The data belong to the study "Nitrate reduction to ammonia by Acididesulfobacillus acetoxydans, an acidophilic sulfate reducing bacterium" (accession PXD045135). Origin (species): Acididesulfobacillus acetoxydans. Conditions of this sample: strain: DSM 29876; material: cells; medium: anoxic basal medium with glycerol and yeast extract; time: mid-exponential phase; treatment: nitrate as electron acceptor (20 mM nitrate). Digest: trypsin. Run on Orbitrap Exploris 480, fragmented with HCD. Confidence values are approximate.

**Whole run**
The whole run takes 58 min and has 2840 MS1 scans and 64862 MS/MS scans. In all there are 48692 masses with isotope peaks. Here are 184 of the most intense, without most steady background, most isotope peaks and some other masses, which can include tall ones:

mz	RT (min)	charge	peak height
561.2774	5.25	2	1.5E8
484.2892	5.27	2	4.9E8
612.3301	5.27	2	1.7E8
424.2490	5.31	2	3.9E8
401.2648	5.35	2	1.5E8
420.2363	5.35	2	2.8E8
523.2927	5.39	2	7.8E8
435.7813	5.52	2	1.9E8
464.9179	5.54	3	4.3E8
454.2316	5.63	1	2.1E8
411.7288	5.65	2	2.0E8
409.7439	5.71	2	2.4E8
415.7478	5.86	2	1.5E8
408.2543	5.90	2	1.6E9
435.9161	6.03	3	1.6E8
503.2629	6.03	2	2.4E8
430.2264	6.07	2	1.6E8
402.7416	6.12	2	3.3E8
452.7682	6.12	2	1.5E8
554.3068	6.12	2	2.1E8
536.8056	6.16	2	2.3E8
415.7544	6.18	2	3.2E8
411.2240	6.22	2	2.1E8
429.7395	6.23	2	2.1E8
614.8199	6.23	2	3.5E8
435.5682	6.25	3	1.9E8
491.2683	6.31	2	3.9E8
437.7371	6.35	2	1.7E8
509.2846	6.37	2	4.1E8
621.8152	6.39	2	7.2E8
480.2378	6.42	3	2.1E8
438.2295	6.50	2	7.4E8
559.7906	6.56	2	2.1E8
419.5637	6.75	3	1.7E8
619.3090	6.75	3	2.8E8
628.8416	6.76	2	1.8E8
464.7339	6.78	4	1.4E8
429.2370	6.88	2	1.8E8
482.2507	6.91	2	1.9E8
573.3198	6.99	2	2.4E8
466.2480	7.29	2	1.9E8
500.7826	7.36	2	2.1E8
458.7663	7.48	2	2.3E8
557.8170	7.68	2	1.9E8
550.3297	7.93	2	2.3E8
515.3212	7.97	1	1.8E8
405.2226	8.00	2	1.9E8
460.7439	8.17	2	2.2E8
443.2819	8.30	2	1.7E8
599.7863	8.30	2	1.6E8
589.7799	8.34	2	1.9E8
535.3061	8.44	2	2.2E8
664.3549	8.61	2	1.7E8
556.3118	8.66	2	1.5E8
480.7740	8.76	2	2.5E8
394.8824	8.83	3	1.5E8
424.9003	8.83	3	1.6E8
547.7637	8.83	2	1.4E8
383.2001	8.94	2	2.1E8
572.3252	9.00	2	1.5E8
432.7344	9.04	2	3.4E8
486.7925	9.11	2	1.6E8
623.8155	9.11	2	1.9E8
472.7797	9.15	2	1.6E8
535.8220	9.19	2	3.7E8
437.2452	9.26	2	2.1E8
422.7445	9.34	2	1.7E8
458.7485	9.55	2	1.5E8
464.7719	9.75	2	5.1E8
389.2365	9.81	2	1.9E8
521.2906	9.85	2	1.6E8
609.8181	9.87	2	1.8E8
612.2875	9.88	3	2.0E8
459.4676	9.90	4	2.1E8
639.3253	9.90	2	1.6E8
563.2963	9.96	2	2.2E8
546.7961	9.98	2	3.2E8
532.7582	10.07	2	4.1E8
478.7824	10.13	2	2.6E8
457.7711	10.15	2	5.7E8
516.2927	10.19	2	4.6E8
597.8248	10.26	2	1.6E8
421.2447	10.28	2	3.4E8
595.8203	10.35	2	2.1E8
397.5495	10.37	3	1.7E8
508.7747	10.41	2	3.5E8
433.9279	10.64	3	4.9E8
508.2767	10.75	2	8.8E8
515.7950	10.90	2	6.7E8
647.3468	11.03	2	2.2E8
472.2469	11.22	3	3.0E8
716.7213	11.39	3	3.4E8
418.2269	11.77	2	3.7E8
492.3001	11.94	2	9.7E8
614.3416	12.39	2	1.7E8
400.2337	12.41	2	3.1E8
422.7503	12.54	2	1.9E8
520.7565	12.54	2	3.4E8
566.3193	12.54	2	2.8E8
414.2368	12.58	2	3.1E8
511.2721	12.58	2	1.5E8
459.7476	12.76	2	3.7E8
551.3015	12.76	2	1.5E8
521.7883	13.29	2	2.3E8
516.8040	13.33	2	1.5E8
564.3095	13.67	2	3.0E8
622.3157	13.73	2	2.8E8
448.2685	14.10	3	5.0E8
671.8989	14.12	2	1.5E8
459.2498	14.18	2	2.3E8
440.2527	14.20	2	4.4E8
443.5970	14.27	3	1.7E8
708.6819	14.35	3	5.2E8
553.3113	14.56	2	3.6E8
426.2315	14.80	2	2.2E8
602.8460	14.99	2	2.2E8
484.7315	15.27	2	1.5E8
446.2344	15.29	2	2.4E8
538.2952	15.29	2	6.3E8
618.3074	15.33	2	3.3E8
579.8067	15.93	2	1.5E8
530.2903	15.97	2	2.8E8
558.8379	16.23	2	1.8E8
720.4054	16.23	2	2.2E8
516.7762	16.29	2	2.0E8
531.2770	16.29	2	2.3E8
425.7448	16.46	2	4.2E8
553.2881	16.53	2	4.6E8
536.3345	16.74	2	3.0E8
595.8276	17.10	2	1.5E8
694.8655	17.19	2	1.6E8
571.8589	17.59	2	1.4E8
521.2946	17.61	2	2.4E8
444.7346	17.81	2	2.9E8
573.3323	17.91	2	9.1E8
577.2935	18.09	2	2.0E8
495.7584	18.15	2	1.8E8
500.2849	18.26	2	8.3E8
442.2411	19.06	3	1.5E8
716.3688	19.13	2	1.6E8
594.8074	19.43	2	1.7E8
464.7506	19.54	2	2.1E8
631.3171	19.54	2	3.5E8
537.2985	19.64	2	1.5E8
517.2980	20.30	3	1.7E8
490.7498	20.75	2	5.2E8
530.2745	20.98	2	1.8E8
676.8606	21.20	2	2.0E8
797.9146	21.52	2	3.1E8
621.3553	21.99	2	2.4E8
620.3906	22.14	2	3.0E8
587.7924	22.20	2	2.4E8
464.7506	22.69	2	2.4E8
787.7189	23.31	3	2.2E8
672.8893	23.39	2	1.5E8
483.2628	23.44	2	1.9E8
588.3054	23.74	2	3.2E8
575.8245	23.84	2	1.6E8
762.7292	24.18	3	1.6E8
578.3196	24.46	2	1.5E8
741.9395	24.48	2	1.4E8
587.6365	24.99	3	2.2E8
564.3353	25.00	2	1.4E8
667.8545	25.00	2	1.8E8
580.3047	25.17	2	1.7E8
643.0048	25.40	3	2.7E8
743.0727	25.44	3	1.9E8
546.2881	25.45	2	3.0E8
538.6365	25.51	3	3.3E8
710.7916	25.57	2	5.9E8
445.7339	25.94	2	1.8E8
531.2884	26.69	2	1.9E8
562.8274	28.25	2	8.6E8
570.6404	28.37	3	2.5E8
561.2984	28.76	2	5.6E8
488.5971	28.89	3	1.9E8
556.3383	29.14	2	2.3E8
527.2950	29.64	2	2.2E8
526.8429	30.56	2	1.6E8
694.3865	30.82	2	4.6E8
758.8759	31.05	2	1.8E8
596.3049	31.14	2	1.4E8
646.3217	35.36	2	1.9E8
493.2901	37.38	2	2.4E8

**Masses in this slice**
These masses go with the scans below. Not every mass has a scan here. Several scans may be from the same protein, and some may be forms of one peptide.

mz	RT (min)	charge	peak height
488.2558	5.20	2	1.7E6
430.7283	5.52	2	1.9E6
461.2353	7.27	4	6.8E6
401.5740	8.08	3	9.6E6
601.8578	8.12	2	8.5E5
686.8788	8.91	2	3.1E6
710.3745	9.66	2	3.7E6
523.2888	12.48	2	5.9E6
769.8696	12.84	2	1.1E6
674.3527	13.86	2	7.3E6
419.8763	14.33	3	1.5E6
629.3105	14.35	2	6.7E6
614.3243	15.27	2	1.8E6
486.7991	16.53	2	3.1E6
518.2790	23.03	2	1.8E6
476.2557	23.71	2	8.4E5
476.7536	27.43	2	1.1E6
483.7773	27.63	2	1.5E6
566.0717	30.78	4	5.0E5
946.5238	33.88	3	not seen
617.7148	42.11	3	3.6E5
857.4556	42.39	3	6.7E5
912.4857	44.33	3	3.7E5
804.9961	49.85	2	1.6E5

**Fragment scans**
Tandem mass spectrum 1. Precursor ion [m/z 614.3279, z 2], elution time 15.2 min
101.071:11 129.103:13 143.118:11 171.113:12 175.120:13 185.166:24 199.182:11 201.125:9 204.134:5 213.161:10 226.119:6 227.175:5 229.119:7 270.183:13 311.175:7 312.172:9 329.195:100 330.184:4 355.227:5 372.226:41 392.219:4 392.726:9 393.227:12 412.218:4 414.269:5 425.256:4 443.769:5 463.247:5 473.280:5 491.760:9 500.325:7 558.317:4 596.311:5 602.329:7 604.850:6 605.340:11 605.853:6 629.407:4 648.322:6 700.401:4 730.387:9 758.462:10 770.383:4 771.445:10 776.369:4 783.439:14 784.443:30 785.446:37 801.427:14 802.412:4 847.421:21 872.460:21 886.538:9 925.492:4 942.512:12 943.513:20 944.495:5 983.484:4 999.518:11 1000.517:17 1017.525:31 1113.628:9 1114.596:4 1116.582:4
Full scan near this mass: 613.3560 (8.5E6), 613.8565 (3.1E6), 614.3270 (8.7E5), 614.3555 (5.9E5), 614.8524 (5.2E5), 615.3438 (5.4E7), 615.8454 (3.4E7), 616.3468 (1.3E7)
Possible identities:
* VEGNTDNLPIR	90%
Ions assigned: {"175.120": "y1", "201.125": "a2", "229.119": "b2", "463.247": "y8-NH3(2+)", "491.760": "y9-NH3(2+)", "925.492": "y8-NH3", "942.512": "y8", "999.518": "y9"}

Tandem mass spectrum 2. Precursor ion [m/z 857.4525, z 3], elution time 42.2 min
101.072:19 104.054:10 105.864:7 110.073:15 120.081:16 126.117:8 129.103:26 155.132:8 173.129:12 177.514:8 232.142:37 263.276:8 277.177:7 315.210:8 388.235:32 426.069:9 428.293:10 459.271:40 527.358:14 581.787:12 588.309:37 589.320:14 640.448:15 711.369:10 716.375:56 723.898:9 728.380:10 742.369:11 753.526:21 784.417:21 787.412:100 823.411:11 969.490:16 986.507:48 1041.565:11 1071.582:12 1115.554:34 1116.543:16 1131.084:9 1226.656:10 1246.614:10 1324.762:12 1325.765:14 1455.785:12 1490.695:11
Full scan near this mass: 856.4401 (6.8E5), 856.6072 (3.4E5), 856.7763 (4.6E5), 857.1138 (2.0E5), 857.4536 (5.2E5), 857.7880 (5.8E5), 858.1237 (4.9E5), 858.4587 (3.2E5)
Possible identities:
* VKSLVLLGQAADEMEQAAQEAGVGR	98%
Ions assigned: {"101.072": "Imm-Q", "104.054": "Imm-M", "232.142": "y2", "315.210": "b3", "388.235": "y4", "428.293": "b4", "459.271": "y5", "527.358": "b5", "588.309": "y6", "640.448": "b6", "716.375": "y7", "753.526": "b7", "784.417": "b15-NH3(2+)", "787.412": "y8", "969.490": "y10-NH3", "986.507": "y10", "1115.554": "y11", "1246.614": "y12", "1324.762": "b13", "1325.765": "b13 iso1", "1455.785": "b14"}

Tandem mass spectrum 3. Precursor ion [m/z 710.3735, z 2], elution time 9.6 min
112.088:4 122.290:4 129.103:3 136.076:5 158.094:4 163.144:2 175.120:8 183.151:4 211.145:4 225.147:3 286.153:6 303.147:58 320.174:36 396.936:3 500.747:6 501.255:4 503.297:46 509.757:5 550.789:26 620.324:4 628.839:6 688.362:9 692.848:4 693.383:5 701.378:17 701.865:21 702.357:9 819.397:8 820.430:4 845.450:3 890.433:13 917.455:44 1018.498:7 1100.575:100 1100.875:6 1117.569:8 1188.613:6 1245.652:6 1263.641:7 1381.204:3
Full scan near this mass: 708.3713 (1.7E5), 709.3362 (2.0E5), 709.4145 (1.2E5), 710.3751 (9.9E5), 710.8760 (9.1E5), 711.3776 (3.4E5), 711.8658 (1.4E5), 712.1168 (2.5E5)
Possible identities:
* YRPIASNDTVAGR	99%
Ions assigned: {"112.088": "Imm-R-NH3", "136.076": "Imm-Y", "158.094": "y1-NH3", "175.120": "y1", "183.151": "internal-PI-CO", "211.145": "internal-PI", "286.153": "y3-NH3", "303.147": "b2-NH3", "320.174": "b2", "500.747": "b9-H2O(2+)", "503.297": "y5", "509.757": "b9(2+)", "550.789": "y11(2+)", "620.324": "y12-NH3(2+)", "628.839": "y12(2+)", "701.378": "precursor-H2O(2+)", "701.865": "precursor-NH3(2+)", "819.397": "y8", "890.433": "y9", "917.455": "b8", "1018.498": "b9", "1100.575": "y11", "1117.569": "b10", "1188.613": "b11"}

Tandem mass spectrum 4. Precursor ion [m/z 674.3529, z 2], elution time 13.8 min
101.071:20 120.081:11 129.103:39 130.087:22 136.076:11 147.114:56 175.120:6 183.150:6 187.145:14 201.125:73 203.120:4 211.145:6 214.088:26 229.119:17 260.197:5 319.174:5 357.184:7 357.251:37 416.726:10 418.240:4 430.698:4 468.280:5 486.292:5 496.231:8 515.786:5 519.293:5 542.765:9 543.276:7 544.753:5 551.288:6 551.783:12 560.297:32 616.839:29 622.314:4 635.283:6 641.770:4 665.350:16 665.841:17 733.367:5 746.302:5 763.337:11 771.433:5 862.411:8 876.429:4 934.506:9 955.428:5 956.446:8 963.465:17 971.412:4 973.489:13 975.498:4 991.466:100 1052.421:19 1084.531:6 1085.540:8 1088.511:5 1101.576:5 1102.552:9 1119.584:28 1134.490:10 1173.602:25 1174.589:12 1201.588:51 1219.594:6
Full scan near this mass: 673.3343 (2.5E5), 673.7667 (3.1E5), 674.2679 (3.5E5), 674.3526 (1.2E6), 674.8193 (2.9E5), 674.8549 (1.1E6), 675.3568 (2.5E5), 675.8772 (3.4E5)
Possible identities:
* DIQGYREEPLK	99%
Ions assigned: {"101.071": "Imm-Q", "129.103": "y1-H2O", "130.087": "y1-NH3", "136.076": "Imm-Y", "147.114": "y1", "183.150": "internal-PL-CO", "201.125": "a2", "211.145": "internal-PL", "229.119": "b2", "260.197": "y2", "357.184": "b3", "357.251": "y3", "468.280": "y4-H2O", "486.292": "y4", "496.231": "b8(2+)", "544.753": "b9(2+)", "551.288": "y9-H2O(2+)", "551.783": "y9-NH3(2+)", "560.297": "y9(2+)", "616.839": "y10(2+)", "665.350": "precursor-H2O(2+)", "665.841": "precursor-NH3(2+)", "733.367": "b6", "771.433": "y6", "862.411": "b7", "934.506": "y7", "963.465": "a8", "991.466": "b8", "1088.511": "b9", "1101.576": "y9-H2O", "1102.552": "y9-NH3", "1119.584": "y9", "1173.602": "a10", "1201.588": "b10"}

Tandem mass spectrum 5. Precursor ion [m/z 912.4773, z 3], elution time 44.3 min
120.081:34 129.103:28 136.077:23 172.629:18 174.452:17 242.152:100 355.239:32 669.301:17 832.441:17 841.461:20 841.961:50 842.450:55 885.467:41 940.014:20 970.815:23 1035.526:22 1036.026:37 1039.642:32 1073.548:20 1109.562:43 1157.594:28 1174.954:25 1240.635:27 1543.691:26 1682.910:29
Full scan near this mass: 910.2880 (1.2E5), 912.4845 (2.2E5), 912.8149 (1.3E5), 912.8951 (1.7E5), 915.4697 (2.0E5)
Possible identities: not identified

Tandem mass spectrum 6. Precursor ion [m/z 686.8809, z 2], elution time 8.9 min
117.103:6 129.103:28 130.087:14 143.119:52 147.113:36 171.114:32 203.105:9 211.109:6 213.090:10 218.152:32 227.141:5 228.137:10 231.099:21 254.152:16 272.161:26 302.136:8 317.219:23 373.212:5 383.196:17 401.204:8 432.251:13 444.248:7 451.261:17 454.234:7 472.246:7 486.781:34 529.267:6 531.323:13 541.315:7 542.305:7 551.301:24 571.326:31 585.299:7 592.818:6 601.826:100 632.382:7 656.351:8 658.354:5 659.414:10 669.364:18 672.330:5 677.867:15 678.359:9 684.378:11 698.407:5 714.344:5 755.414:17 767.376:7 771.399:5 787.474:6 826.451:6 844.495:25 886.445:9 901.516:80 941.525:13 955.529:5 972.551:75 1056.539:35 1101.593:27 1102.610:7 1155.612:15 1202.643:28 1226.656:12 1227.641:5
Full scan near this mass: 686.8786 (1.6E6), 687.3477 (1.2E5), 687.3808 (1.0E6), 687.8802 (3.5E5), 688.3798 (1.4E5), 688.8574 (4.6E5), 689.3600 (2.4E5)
Possible identities:
* GITEAGGQKVDVAK	99%
Ions assigned: {"129.103": "y1-H2O", "130.087": "y1-NH3", "143.119": "a2", "147.113": "y1", "171.114": "b2", "203.105": "internal-TE-CO", "213.090": "internal-TE-H2O", "218.152": "y2", "231.099": "internal-TE", "254.152": "b3-H2O", "272.161": "b3", "302.136": "internal-TEA", "317.219": "y3", "373.212": "a4", "383.196": "b4-H2O", "401.204": "b4", "432.251": "y4", "444.248": "a5", "451.261": "y9(2+)", "454.234": "b5-H2O", "472.246": "b5", "486.781": "y10(2+)", "529.267": "b6", "531.323": "y5", "542.305": "y11-H2O(2+)", "551.301": "y11(2+)", "592.818": "y12-H2O(2+)", "601.826": "y12(2+)", "659.414": "y6", "677.867": "precursor-H2O(2+)", "678.359": "precursor-NH3(2+)", "714.344": "b8", "787.474": "y7", "844.495": "y8", "901.516": "y9", "955.529": "y10-NH3", "972.551": "y10", "1056.539": "b11", "1101.593": "y11", "1155.612": "b12", "1202.643": "y12", "1226.656": "b13"}

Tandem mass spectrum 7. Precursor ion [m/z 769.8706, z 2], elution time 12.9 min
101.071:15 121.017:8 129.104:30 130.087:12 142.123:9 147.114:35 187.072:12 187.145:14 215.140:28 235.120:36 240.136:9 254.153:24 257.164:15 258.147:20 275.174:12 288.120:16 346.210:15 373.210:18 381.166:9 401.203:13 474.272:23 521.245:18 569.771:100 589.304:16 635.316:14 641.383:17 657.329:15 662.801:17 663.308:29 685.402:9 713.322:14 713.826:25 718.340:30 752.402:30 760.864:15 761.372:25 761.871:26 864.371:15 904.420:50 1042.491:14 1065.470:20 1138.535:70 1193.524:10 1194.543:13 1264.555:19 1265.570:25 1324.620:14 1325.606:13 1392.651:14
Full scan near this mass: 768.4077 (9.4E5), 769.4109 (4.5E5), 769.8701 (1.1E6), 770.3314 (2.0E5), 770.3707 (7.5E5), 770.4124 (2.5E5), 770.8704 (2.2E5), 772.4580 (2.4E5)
Possible identities:
* LTGEPHWEDQAQK	99%
Ions assigned: {"101.071": "Imm-Q", "129.104": "y1-H2O", "130.087": "y1-NH3", "147.114": "y1", "187.072": "internal-GE", "187.145": "a2", "215.140": "b2", "235.120": "internal-PH", "254.153": "b3-H2O", "257.164": "y2-H2O", "258.147": "y2-NH3", "275.174": "y2", "288.120": "internal-TGE", "346.210": "y3", "373.210": "a4", "401.203": "b4", "474.272": "y4", "521.245": "y8(2+)", "569.771": "y9(2+)", "589.304": "y5", "635.316": "b6", "662.801": "y11(2+)", "713.322": "y12(2+)", "718.340": "y6", "760.864": "precursor-H2O(2+)", "761.372": "precursor-H2O(2+) iso1", "761.871": "precursor-H2O(2+) iso2", "904.420": "y7", "1065.470": "b9", "1138.535": "y9", "1193.524": "b10", "1264.555": "b11"}

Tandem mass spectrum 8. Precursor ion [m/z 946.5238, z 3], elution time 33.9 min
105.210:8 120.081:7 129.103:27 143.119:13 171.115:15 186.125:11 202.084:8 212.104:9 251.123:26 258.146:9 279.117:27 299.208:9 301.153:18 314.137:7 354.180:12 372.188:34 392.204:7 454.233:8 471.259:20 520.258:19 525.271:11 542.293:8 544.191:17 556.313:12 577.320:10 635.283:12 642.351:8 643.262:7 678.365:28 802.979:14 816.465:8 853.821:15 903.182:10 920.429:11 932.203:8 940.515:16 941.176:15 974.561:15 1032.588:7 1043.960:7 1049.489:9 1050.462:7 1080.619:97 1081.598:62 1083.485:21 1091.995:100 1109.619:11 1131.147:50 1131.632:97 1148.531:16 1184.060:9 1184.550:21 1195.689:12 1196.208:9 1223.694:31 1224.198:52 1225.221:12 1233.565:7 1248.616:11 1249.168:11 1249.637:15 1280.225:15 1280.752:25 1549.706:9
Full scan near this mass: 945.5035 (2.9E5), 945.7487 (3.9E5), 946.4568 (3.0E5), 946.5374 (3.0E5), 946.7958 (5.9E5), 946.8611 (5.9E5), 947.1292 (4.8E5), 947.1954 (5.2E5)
Possible identities:
* MFLGKTPDLTEVRPELVVLSPGVSPR	90%
Ions assigned: {"120.081": "Imm-F", "251.123": "a2", "258.146": "y5(2+)", "279.117": "b2", "299.208": "internal-LGK", "314.137": "internal-TPD", "392.204": "b3", "577.320": "b5", "678.365": "b6", "802.979": "y15(2+)", "853.821": "y24(3+)", "940.515": "precursor-H2O(3+)", "974.561": "y18(2+)", "1080.619": "y20(2+)", "1131.147": "y21(2+)", "1223.694": "y23(2+)", "1224.198": "y23(2+) iso1", "1280.225": "y24(2+)"}
Probable co-eluting peptide: AVSNVAIPSEDDVEYAKEWVDMNQK [z=3] - b2 171.115, b4 372.188, b5 471.259, y4 520.258, b6 542.293, y5 635.283, y7 920.429, y10 1248.616

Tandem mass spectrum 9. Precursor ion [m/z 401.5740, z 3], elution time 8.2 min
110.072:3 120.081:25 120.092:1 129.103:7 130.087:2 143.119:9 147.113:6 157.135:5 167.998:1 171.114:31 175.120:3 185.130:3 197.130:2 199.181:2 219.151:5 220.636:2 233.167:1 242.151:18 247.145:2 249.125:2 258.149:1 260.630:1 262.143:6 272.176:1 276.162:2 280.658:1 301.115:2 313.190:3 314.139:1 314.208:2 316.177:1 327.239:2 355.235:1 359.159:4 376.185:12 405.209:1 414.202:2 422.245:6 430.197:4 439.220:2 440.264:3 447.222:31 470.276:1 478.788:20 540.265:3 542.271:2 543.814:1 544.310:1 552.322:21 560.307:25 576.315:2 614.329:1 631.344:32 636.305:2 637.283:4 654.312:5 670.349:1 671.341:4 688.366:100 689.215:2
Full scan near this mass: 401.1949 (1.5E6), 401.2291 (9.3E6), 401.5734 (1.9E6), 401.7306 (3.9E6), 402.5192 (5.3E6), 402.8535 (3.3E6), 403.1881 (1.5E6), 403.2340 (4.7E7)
Possible identities:
* VFITDRKPAR	99%
Ions assigned: {"120.081": "Imm-F", "175.120": "y1", "219.151": "a2", "247.145": "b2", "314.208": "y5(2+)", "422.245": "y7(2+)", "470.276": "b8-H2O(2+)", "478.788": "y8(2+)", "543.814": "y9-NH3(2+)", "544.310": "y9-NH3(2+) iso1", "552.322": "y9(2+)"}
Probable co-eluting peptide: LGALANDK [z=2] - y1 147.113, b2 171.114, b3 242.151, y2 262.143, b4 355.235, y3 376.185, y4 447.222, y5 560.307, y6 631.344, y7 688.366

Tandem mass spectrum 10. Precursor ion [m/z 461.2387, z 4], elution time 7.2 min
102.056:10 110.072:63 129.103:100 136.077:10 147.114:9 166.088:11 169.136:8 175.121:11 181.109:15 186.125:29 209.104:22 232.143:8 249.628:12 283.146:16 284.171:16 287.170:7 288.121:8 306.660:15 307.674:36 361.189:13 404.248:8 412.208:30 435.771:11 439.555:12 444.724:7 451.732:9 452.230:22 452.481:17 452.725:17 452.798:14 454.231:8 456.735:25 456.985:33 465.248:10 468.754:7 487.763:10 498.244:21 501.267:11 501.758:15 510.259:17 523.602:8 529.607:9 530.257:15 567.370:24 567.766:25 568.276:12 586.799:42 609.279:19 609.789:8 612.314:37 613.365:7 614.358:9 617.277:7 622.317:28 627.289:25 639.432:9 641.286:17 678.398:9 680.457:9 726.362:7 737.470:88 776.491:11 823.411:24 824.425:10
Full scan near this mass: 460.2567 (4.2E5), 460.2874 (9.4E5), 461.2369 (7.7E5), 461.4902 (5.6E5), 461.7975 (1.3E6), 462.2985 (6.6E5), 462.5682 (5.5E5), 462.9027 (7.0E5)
Possible identities:
* QKGPAHTDALPVEHEGR	99%
Ions assigned: {"102.056": "Imm-E", "110.072": "Imm-H", "175.121": "y1", "232.143": "y2", "249.628": "y4(2+)", "288.121": "internal-TDA", "361.189": "y3", "412.208": "y7(2+)", "444.724": "b9-H2O(2+)", "454.231": "y12(3+)", "456.735": "precursor-H2O(4+)", "456.985": "precursor-NH3(4+)", "465.248": "b5-NH3", "468.754": "y8(2+)", "498.244": "y4", "501.267": "b10-H2O(2+)", "501.758": "b10-NH3(2+)", "510.259": "y14(3+)", "609.279": "y5-H2O", "612.314": "y11(2+)", "627.289": "y5", "726.362": "y6", "823.411": "y7"}

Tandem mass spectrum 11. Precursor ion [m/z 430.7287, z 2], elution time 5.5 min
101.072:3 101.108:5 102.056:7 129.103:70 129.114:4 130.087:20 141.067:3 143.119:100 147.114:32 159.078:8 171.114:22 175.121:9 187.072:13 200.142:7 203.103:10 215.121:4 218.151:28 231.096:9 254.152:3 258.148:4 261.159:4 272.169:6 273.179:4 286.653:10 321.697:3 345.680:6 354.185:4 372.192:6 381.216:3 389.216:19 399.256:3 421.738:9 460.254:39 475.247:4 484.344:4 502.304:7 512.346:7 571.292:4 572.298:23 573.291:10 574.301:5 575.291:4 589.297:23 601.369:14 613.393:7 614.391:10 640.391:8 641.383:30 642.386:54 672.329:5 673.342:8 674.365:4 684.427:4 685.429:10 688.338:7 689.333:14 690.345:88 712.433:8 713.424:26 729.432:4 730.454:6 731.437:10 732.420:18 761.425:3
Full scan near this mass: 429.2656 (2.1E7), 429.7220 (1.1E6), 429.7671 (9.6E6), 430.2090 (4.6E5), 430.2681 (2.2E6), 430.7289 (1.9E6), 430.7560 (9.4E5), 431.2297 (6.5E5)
Relative to scan 6, the neutral mass is about 512.30 Da lighter. Recurring here: scan 6's b2 and y1. Moved by the same mass, divided by the ion's charge: that scan's y9 to 389.216 (y4 here), y10 to 460.254 (y5 here), y11 to 589.297 (y6 here), y12 to 690.345 (y7 here), y12(2+) to 345.680 (y7(2+) here).
Possible identities:
* GITEAGGQK	99%
Ions assigned: {"101.072": "Imm-Q", "101.108": "Imm-K", "102.056": "Imm-E", "129.103": "y1-H2O", "130.087": "y1-NH3", "143.119": "a2", "147.114": "y1", "171.114": "b2", "254.152": "b3-H2O", "258.148": "y2-NH3", "345.680": "y7(2+)", "372.192": "y4-NH3", "389.216": "y4", "460.254": "y5", "589.297": "y6", "672.329": "y7-H2O", "690.345": "y7"}

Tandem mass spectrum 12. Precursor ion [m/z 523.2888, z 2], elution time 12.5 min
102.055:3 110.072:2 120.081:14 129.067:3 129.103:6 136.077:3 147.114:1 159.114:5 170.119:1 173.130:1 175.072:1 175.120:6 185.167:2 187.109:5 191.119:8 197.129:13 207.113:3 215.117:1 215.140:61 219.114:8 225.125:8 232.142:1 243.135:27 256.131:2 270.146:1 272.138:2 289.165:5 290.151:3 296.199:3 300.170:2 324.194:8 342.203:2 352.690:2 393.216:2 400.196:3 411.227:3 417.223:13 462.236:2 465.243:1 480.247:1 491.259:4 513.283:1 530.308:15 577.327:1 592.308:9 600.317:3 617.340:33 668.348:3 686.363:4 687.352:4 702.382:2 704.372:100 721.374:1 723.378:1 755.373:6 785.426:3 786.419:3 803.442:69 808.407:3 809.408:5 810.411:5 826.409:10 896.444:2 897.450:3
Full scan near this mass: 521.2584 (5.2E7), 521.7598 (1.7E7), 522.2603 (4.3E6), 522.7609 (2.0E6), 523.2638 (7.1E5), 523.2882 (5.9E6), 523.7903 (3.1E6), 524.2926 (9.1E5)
Possible identities:
* EIVSSLQNR	99%
Ions assigned: {"102.055": "a1", "159.114": "internal-VS-CO", "175.072": "internal-SS", "175.120": "y1", "187.109": "internal-VS", "215.140": "a2", "225.125": "b2-H2O", "243.135": "b2", "272.138": "y2-NH3", "289.165": "y2", "300.170": "y5-H2O(2+)", "324.194": "b3-H2O", "342.203": "b3", "352.690": "y6(2+)", "393.216": "y7-H2O(2+)", "400.196": "y3-NH3", "411.227": "b4-H2O", "417.223": "y3", "513.283": "y4-NH3", "530.308": "y4", "600.317": "y5-NH3", "617.340": "y5", "686.363": "y6-H2O", "687.352": "y6-NH3", "704.372": "y6", "785.426": "y7-H2O", "786.419": "y7-NH3", "803.442": "y7"}

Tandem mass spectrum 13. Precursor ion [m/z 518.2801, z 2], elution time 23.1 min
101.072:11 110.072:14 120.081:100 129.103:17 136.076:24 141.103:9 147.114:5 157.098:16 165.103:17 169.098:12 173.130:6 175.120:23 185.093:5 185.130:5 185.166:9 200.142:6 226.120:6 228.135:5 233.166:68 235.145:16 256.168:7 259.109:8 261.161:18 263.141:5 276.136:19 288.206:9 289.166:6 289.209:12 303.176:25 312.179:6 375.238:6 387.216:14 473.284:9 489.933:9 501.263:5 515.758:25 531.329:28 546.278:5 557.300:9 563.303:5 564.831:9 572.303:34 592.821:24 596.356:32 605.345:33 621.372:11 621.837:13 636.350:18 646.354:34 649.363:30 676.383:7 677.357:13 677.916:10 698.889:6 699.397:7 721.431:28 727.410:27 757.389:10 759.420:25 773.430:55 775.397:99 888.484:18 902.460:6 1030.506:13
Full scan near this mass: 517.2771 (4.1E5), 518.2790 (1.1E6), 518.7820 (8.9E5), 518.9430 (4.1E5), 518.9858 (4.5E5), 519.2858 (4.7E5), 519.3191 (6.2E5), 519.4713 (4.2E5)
Possible identities:
* FLEDGVSLR	99%
Ions assigned: {"120.081": "Imm-F", "175.120": "y1", "233.166": "a2", "261.161": "b2", "288.206": "y2", "375.238": "y3", "531.329": "y5", "646.354": "y6", "757.389": "y7-H2O", "775.397": "y7", "888.484": "y8"}

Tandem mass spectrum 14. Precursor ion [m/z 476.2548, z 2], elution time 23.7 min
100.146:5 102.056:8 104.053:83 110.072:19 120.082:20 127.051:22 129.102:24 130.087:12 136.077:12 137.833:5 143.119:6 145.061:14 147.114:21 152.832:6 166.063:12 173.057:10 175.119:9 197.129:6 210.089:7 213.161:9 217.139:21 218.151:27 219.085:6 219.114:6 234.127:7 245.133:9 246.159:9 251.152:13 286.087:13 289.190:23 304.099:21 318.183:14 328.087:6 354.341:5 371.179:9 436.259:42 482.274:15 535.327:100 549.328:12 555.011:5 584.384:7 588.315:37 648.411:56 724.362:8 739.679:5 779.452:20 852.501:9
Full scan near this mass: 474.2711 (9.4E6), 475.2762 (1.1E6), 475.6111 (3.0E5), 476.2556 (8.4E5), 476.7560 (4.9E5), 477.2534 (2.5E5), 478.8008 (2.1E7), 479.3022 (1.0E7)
Possible identities:
* GDMIVFAAK	99%
Ions assigned: {"104.053": "Imm-M", "120.082": "Imm-F", "129.102": "y1-H2O", "130.087": "y1-NH3", "145.061": "a2", "147.114": "y1", "173.057": "b2", "213.161": "internal-IV", "217.139": "internal-MI-CO", "218.151": "y2", "219.114": "internal-FA", "245.133": "internal-MI", "286.087": "b3-H2O", "289.190": "y3", "304.099": "b3", "318.183": "internal-VFA", "436.259": "y4", "535.327": "y5", "648.411": "y6", "779.452": "y7"}

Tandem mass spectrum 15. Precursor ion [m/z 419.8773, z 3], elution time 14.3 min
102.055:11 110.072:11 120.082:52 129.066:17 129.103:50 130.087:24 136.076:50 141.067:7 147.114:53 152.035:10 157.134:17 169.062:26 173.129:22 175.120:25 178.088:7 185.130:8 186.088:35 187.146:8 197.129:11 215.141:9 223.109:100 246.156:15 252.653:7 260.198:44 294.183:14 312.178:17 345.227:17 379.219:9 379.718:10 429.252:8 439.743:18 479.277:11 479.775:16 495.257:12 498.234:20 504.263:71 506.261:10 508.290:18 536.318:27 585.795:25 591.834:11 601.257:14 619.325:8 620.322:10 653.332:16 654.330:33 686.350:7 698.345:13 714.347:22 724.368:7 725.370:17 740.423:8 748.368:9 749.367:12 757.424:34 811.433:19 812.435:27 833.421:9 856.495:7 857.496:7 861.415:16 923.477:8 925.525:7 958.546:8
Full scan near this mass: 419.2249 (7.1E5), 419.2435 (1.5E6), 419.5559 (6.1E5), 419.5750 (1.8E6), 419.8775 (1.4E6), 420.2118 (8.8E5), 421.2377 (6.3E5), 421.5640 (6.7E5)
Possible identities:
* SYEERGELFK	99%
Ions assigned: {"102.055": "Imm-E", "120.082": "Imm-F", "129.103": "y1-H2O", "130.087": "y1-NH3", "136.076": "Imm-Y", "147.114": "y1", "223.109": "a2", "294.183": "y2", "439.743": "y7(2+)", "495.257": "y8-H2O(2+)", "504.263": "y8(2+)", "585.795": "y9(2+)"}
Probable co-eluting peptide: FREVSEYVAR [z=3] - y1 175.120, y2 246.156, y3 345.227, y4 508.290, b5 619.325, y6 724.368, b6 748.368

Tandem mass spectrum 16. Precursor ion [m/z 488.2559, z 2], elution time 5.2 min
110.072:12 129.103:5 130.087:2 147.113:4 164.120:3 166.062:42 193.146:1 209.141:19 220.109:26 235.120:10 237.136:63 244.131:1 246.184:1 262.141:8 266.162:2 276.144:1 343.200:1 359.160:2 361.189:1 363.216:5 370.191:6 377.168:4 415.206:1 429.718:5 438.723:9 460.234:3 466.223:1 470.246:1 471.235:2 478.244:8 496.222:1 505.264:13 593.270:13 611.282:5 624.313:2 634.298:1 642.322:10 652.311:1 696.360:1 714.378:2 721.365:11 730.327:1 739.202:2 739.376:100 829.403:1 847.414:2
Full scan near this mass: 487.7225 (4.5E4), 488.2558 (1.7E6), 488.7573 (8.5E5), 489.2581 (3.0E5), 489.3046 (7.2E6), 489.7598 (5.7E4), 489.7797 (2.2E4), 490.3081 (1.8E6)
Possible identities:
* VHPHKDDK	99%
Ions assigned: {"110.072": "Imm-H", "129.103": "y1-H2O", "130.087": "y1-NH3", "147.113": "y1", "209.141": "a2", "235.120": "internal-HP", "237.136": "b2", "244.131": "y2-H2O", "262.141": "y2", "266.162": "internal-HK", "359.160": "y3-H2O", "361.189": "y6-H2O(2+)", "363.216": "internal-PHK", "370.191": "y6(2+)", "377.168": "y3", "415.206": "b7(2+)", "429.718": "y7-H2O(2+)", "438.723": "y7(2+)", "478.244": "internal-PHKD", "505.264": "y4", "593.270": "internal-PHKDD", "624.313": "y5-H2O", "642.322": "y5", "696.360": "b6-H2O", "714.378": "b6", "721.365": "y6-H2O", "739.376": "y6", "829.403": "b7"}

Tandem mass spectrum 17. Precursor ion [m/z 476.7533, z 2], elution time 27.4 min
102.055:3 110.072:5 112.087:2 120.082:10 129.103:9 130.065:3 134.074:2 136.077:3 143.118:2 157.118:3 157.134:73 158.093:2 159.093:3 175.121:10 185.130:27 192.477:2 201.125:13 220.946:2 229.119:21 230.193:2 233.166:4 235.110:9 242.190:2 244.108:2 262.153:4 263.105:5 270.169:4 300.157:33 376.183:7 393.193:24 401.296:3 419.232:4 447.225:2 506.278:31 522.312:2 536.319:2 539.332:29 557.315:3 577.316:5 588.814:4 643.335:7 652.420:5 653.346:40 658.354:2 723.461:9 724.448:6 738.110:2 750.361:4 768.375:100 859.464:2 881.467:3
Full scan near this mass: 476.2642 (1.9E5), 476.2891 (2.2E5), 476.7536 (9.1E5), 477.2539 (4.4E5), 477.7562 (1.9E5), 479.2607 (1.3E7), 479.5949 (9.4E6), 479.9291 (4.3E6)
Possible identities:
* ALDFIMSR	99%
Ions assigned: {"112.087": "Imm-R-NH3", "120.082": "Imm-F", "157.134": "a2", "158.093": "y1-NH3", "175.121": "y1", "185.130": "b2", "201.125": "internal-LD-CO", "229.119": "internal-LD", "235.110": "internal-DF-CO", "262.153": "y2", "263.105": "internal-DF", "300.157": "b3", "393.193": "y3", "419.232": "a4", "447.225": "b4", "506.278": "y4", "653.346": "y5", "750.361": "y6-H2O", "768.375": "y6", "881.467": "y7"}

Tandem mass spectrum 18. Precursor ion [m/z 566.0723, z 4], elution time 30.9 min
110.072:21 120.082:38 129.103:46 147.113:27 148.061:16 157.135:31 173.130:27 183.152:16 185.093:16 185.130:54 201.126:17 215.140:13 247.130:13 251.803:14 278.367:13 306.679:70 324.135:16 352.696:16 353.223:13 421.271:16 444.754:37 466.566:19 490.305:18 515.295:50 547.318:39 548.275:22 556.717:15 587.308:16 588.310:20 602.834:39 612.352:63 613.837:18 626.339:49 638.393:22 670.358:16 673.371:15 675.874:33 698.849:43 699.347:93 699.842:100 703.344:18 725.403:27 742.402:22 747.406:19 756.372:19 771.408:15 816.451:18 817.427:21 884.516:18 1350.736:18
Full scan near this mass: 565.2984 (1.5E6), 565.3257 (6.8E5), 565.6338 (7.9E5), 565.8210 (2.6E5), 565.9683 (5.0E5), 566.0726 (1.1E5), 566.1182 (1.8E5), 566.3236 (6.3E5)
Possible identities:
* TPDLTEVRPELVVLSPGVSPR	90%
Ions assigned: {"306.679": "y6(2+)", "515.295": "y5", "612.352": "y6", "626.339": "b11(2+)", "675.874": "b12(2+)", "725.403": "b13(2+)", "756.372": "b7", "816.451": "b15-H2O(2+)", "1350.736": "b12"}

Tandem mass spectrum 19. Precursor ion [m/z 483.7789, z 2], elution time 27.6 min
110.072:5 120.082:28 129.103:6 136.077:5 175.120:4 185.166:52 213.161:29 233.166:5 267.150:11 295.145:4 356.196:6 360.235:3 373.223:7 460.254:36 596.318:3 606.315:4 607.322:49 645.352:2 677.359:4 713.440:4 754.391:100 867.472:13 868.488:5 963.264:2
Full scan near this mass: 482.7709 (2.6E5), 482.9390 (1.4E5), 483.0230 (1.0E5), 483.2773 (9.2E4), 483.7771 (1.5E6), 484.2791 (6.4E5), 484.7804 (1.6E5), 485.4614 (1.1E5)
Possible identities:
* VLFFSPTR	99%
Ions assigned: {"120.082": "Imm-F", "175.120": "y1", "185.166": "a2", "213.161": "b2", "267.150": "internal-FF-CO", "295.145": "internal-FF", "356.196": "y3-NH3", "373.223": "y3", "460.254": "y4", "607.322": "y5", "754.391": "y6", "867.472": "y7"}

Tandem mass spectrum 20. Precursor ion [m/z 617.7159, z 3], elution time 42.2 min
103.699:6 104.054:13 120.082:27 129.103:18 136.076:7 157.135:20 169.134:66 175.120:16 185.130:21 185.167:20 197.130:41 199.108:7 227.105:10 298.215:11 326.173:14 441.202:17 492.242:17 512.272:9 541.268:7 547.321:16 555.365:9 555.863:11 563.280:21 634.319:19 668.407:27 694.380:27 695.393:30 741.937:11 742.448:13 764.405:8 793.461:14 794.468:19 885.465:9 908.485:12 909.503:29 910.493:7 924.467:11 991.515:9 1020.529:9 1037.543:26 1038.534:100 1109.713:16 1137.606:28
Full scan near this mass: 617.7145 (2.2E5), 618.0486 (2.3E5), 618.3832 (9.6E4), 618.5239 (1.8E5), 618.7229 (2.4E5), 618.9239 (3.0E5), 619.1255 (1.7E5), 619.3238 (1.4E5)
Possible identities:
* ALLAFPEPLVLLAGGKNK	90%
Ions assigned: {"120.082": "Imm-F", "129.103": "y1-H2O", "157.135": "a2", "185.130": "b2", "298.215": "b3", "555.365": "y11(2+)", "555.863": "y11(2+) iso1", "668.407": "y13(2+)", "741.937": "y14(2+)", "1109.713": "y11"}

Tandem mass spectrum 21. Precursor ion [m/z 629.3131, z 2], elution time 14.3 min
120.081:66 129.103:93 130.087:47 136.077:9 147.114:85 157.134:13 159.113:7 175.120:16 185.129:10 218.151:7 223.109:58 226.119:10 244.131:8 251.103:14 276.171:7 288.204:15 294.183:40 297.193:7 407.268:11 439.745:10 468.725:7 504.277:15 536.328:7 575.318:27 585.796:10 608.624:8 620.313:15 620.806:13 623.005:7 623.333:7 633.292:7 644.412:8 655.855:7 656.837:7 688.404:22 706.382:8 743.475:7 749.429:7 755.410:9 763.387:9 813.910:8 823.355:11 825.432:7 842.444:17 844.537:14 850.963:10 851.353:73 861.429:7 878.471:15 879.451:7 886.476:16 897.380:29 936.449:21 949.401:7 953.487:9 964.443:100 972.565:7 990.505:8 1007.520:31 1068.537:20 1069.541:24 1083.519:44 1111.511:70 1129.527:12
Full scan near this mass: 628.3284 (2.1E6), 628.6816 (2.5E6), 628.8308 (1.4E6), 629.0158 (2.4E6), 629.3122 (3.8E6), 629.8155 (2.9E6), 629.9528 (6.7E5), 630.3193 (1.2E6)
The same neutral mass as scan 15, in a different charge state and at about the same time. The peaks in common include that scan's y1, y2, y7(2+) and y9(2+).
Possible identities:
* SYEERGELFK	99%
Ions assigned: {"120.081": "Imm-F", "129.103": "y1-H2O", "130.087": "y1-NH3", "136.077": "Imm-Y", "147.114": "y1", "223.109": "a2", "251.103": "b2", "276.171": "y2-H2O", "294.183": "y2", "407.268": "y3", "439.745": "y7(2+)", "575.318": "y5-H2O", "585.796": "y9(2+)", "620.313": "precursor-H2O(2+)", "749.429": "y6", "851.353": "b7", "878.471": "y7", "936.449": "a8", "964.443": "b8", "990.505": "y8-NH3", "1007.520": "y8", "1083.519": "a9", "1111.511": "b9"}
Probable co-eluting peptide: LAEVRGESPEKIASQAAK [z=3] - b2 185.129, y2 218.151, y5 504.277, y7 688.404, b7 755.410, b8 842.444, b10 1068.537

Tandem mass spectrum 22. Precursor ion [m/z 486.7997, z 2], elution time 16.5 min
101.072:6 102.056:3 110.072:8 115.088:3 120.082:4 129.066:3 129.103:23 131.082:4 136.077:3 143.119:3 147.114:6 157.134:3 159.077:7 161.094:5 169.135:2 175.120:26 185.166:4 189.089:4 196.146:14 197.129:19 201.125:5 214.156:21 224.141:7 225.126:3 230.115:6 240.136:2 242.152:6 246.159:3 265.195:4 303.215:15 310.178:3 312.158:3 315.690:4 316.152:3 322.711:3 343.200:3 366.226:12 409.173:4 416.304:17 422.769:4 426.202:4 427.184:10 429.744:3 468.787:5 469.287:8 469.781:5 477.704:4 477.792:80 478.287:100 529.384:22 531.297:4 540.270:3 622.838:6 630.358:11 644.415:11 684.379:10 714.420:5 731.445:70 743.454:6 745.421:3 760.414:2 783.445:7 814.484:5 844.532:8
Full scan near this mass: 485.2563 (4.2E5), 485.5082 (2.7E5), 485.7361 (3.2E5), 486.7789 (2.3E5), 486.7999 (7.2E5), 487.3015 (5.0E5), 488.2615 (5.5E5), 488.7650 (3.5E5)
Possible identities:
* QLSDLIKR	99%
Ions assigned: {"101.072": "a1", "175.120": "y1", "201.125": "internal-LS", "214.156": "a2", "224.141": "b2-H2O", "225.126": "b2-NH3", "242.152": "b2", "265.195": "y4(2+)", "303.215": "y2", "312.158": "b3-NH3", "316.152": "internal-LSD", "322.711": "y5(2+)", "366.226": "y6(2+)", "416.304": "y3", "422.769": "y7(2+)", "426.202": "b4-H2O", "427.184": "b4-NH3", "477.792": "precursor-H2O(2+)", "478.287": "precursor-NH3(2+)", "529.384": "y4", "540.270": "b5-NH3", "644.415": "y5", "714.420": "y6-NH3", "731.445": "y6", "844.532": "y7"}
Probable co-eluting peptide: SAALVDIQR [z=2] - b2 159.077, b3 230.115, b4 343.200, y5 630.358, y7 814.484

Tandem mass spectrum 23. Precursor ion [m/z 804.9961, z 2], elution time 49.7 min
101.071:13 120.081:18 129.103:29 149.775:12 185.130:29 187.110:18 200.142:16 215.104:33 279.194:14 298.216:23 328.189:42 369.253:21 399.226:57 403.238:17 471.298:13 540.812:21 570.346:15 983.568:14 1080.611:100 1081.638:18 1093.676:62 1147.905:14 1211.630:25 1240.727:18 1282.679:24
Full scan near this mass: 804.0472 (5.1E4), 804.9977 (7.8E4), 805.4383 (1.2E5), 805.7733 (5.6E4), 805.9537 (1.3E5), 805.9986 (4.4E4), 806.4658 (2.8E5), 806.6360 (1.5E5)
Possible identities:
* ALLAFPEPLVLLAGGK	90%
Ions assigned: {"120.081": "Imm-F", "129.103": "y1-H2O", "185.130": "b2", "187.110": "y2-NH3", "298.216": "b3", "369.253": "b4", "1093.676": "y11", "1240.727": "y12"}

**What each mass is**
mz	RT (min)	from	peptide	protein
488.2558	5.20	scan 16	VHPHKDDK	Six-hairpin glycosidase (A0A8S0W3K3)
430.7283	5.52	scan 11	GITEAGGQK	murD
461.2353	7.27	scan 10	QKGPAHTDALPVEHEGR	Six-hairpin glycosidase (A0A8S0W3K3)
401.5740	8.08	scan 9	VFITDRKPAR	murD
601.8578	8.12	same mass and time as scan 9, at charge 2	VFITDRKPAR	murD
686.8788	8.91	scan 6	GITEAGGQKVDVAK	murD
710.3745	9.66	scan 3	YRPIASNDTVAGR	OmpA protein (A0A8S0VYM5)
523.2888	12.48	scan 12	EIVSSLQNR	Six-hairpin glycosidase (A0A8S0W3K3)
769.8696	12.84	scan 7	LTGEPHWEDQAQK	Six-hairpin glycosidase (A0A8S0W3K3)
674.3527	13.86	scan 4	DIQGYREEPLK	DUF1847 domain-containing protein (A0A8S0WPG0)
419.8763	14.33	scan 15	SYEERGELFK	murD
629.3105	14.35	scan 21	SYEERGELFK	murD
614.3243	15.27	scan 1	VEGNTDNLPIR	OmpA protein (A0A8S0VYM5)
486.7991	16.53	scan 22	QLSDLIKR	Helix_turn_helix multiple antibiotic resistance protein (A0A8S0XBZ9)
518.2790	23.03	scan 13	FLEDGVSLR	murD
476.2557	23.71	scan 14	GDMIVFAAK	murD
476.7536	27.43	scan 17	ALDFIMSR	Six-hairpin glycosidase (A0A8S0W3K3)
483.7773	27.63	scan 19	VLFFSPTR	murD
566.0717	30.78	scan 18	TPDLTEVRPELVVLSPGVSPR	murD
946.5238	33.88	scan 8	MFLGKTPDLTEVRPELVVLSPGVSPR	murD
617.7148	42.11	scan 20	ALLAFPEPLVLLAGGKNK	murD
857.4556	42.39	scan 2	VKSLVLLGQAADEMEQAAQEAGVGR	murD
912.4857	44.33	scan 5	unknown	-
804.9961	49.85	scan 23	ALLAFPEPLVLLAGGK	murD

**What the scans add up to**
- Scans 1 and 3: 2 peptides of OmpA protein (DEACI_2045, A0A8S0VYM5). These scans cover residues 192-202 and 243-255 of its 316 residues.
- Scans 2, 6, 8, 9, 11, 13, 14, 15, 18, 19, 20, 21 and 23: 12 peptides of UDP-N-acetylmuramoylalanine--D-glutamate ligase (murD, A0A8S0X6Y9). These scans cover residues 45-54, 69-94, 249-274, 354-371, 386-410, 448-457 and 473-486 of its 515 residues.
- Scans 7, 10, 12, 16 and 17: 5 peptides of Six-hairpin glycosidase (DEACI_2447, A0A8S0W3K3). These scans cover residues 103-128, 371-378, 410-417 and 524-536 of its 649 residues.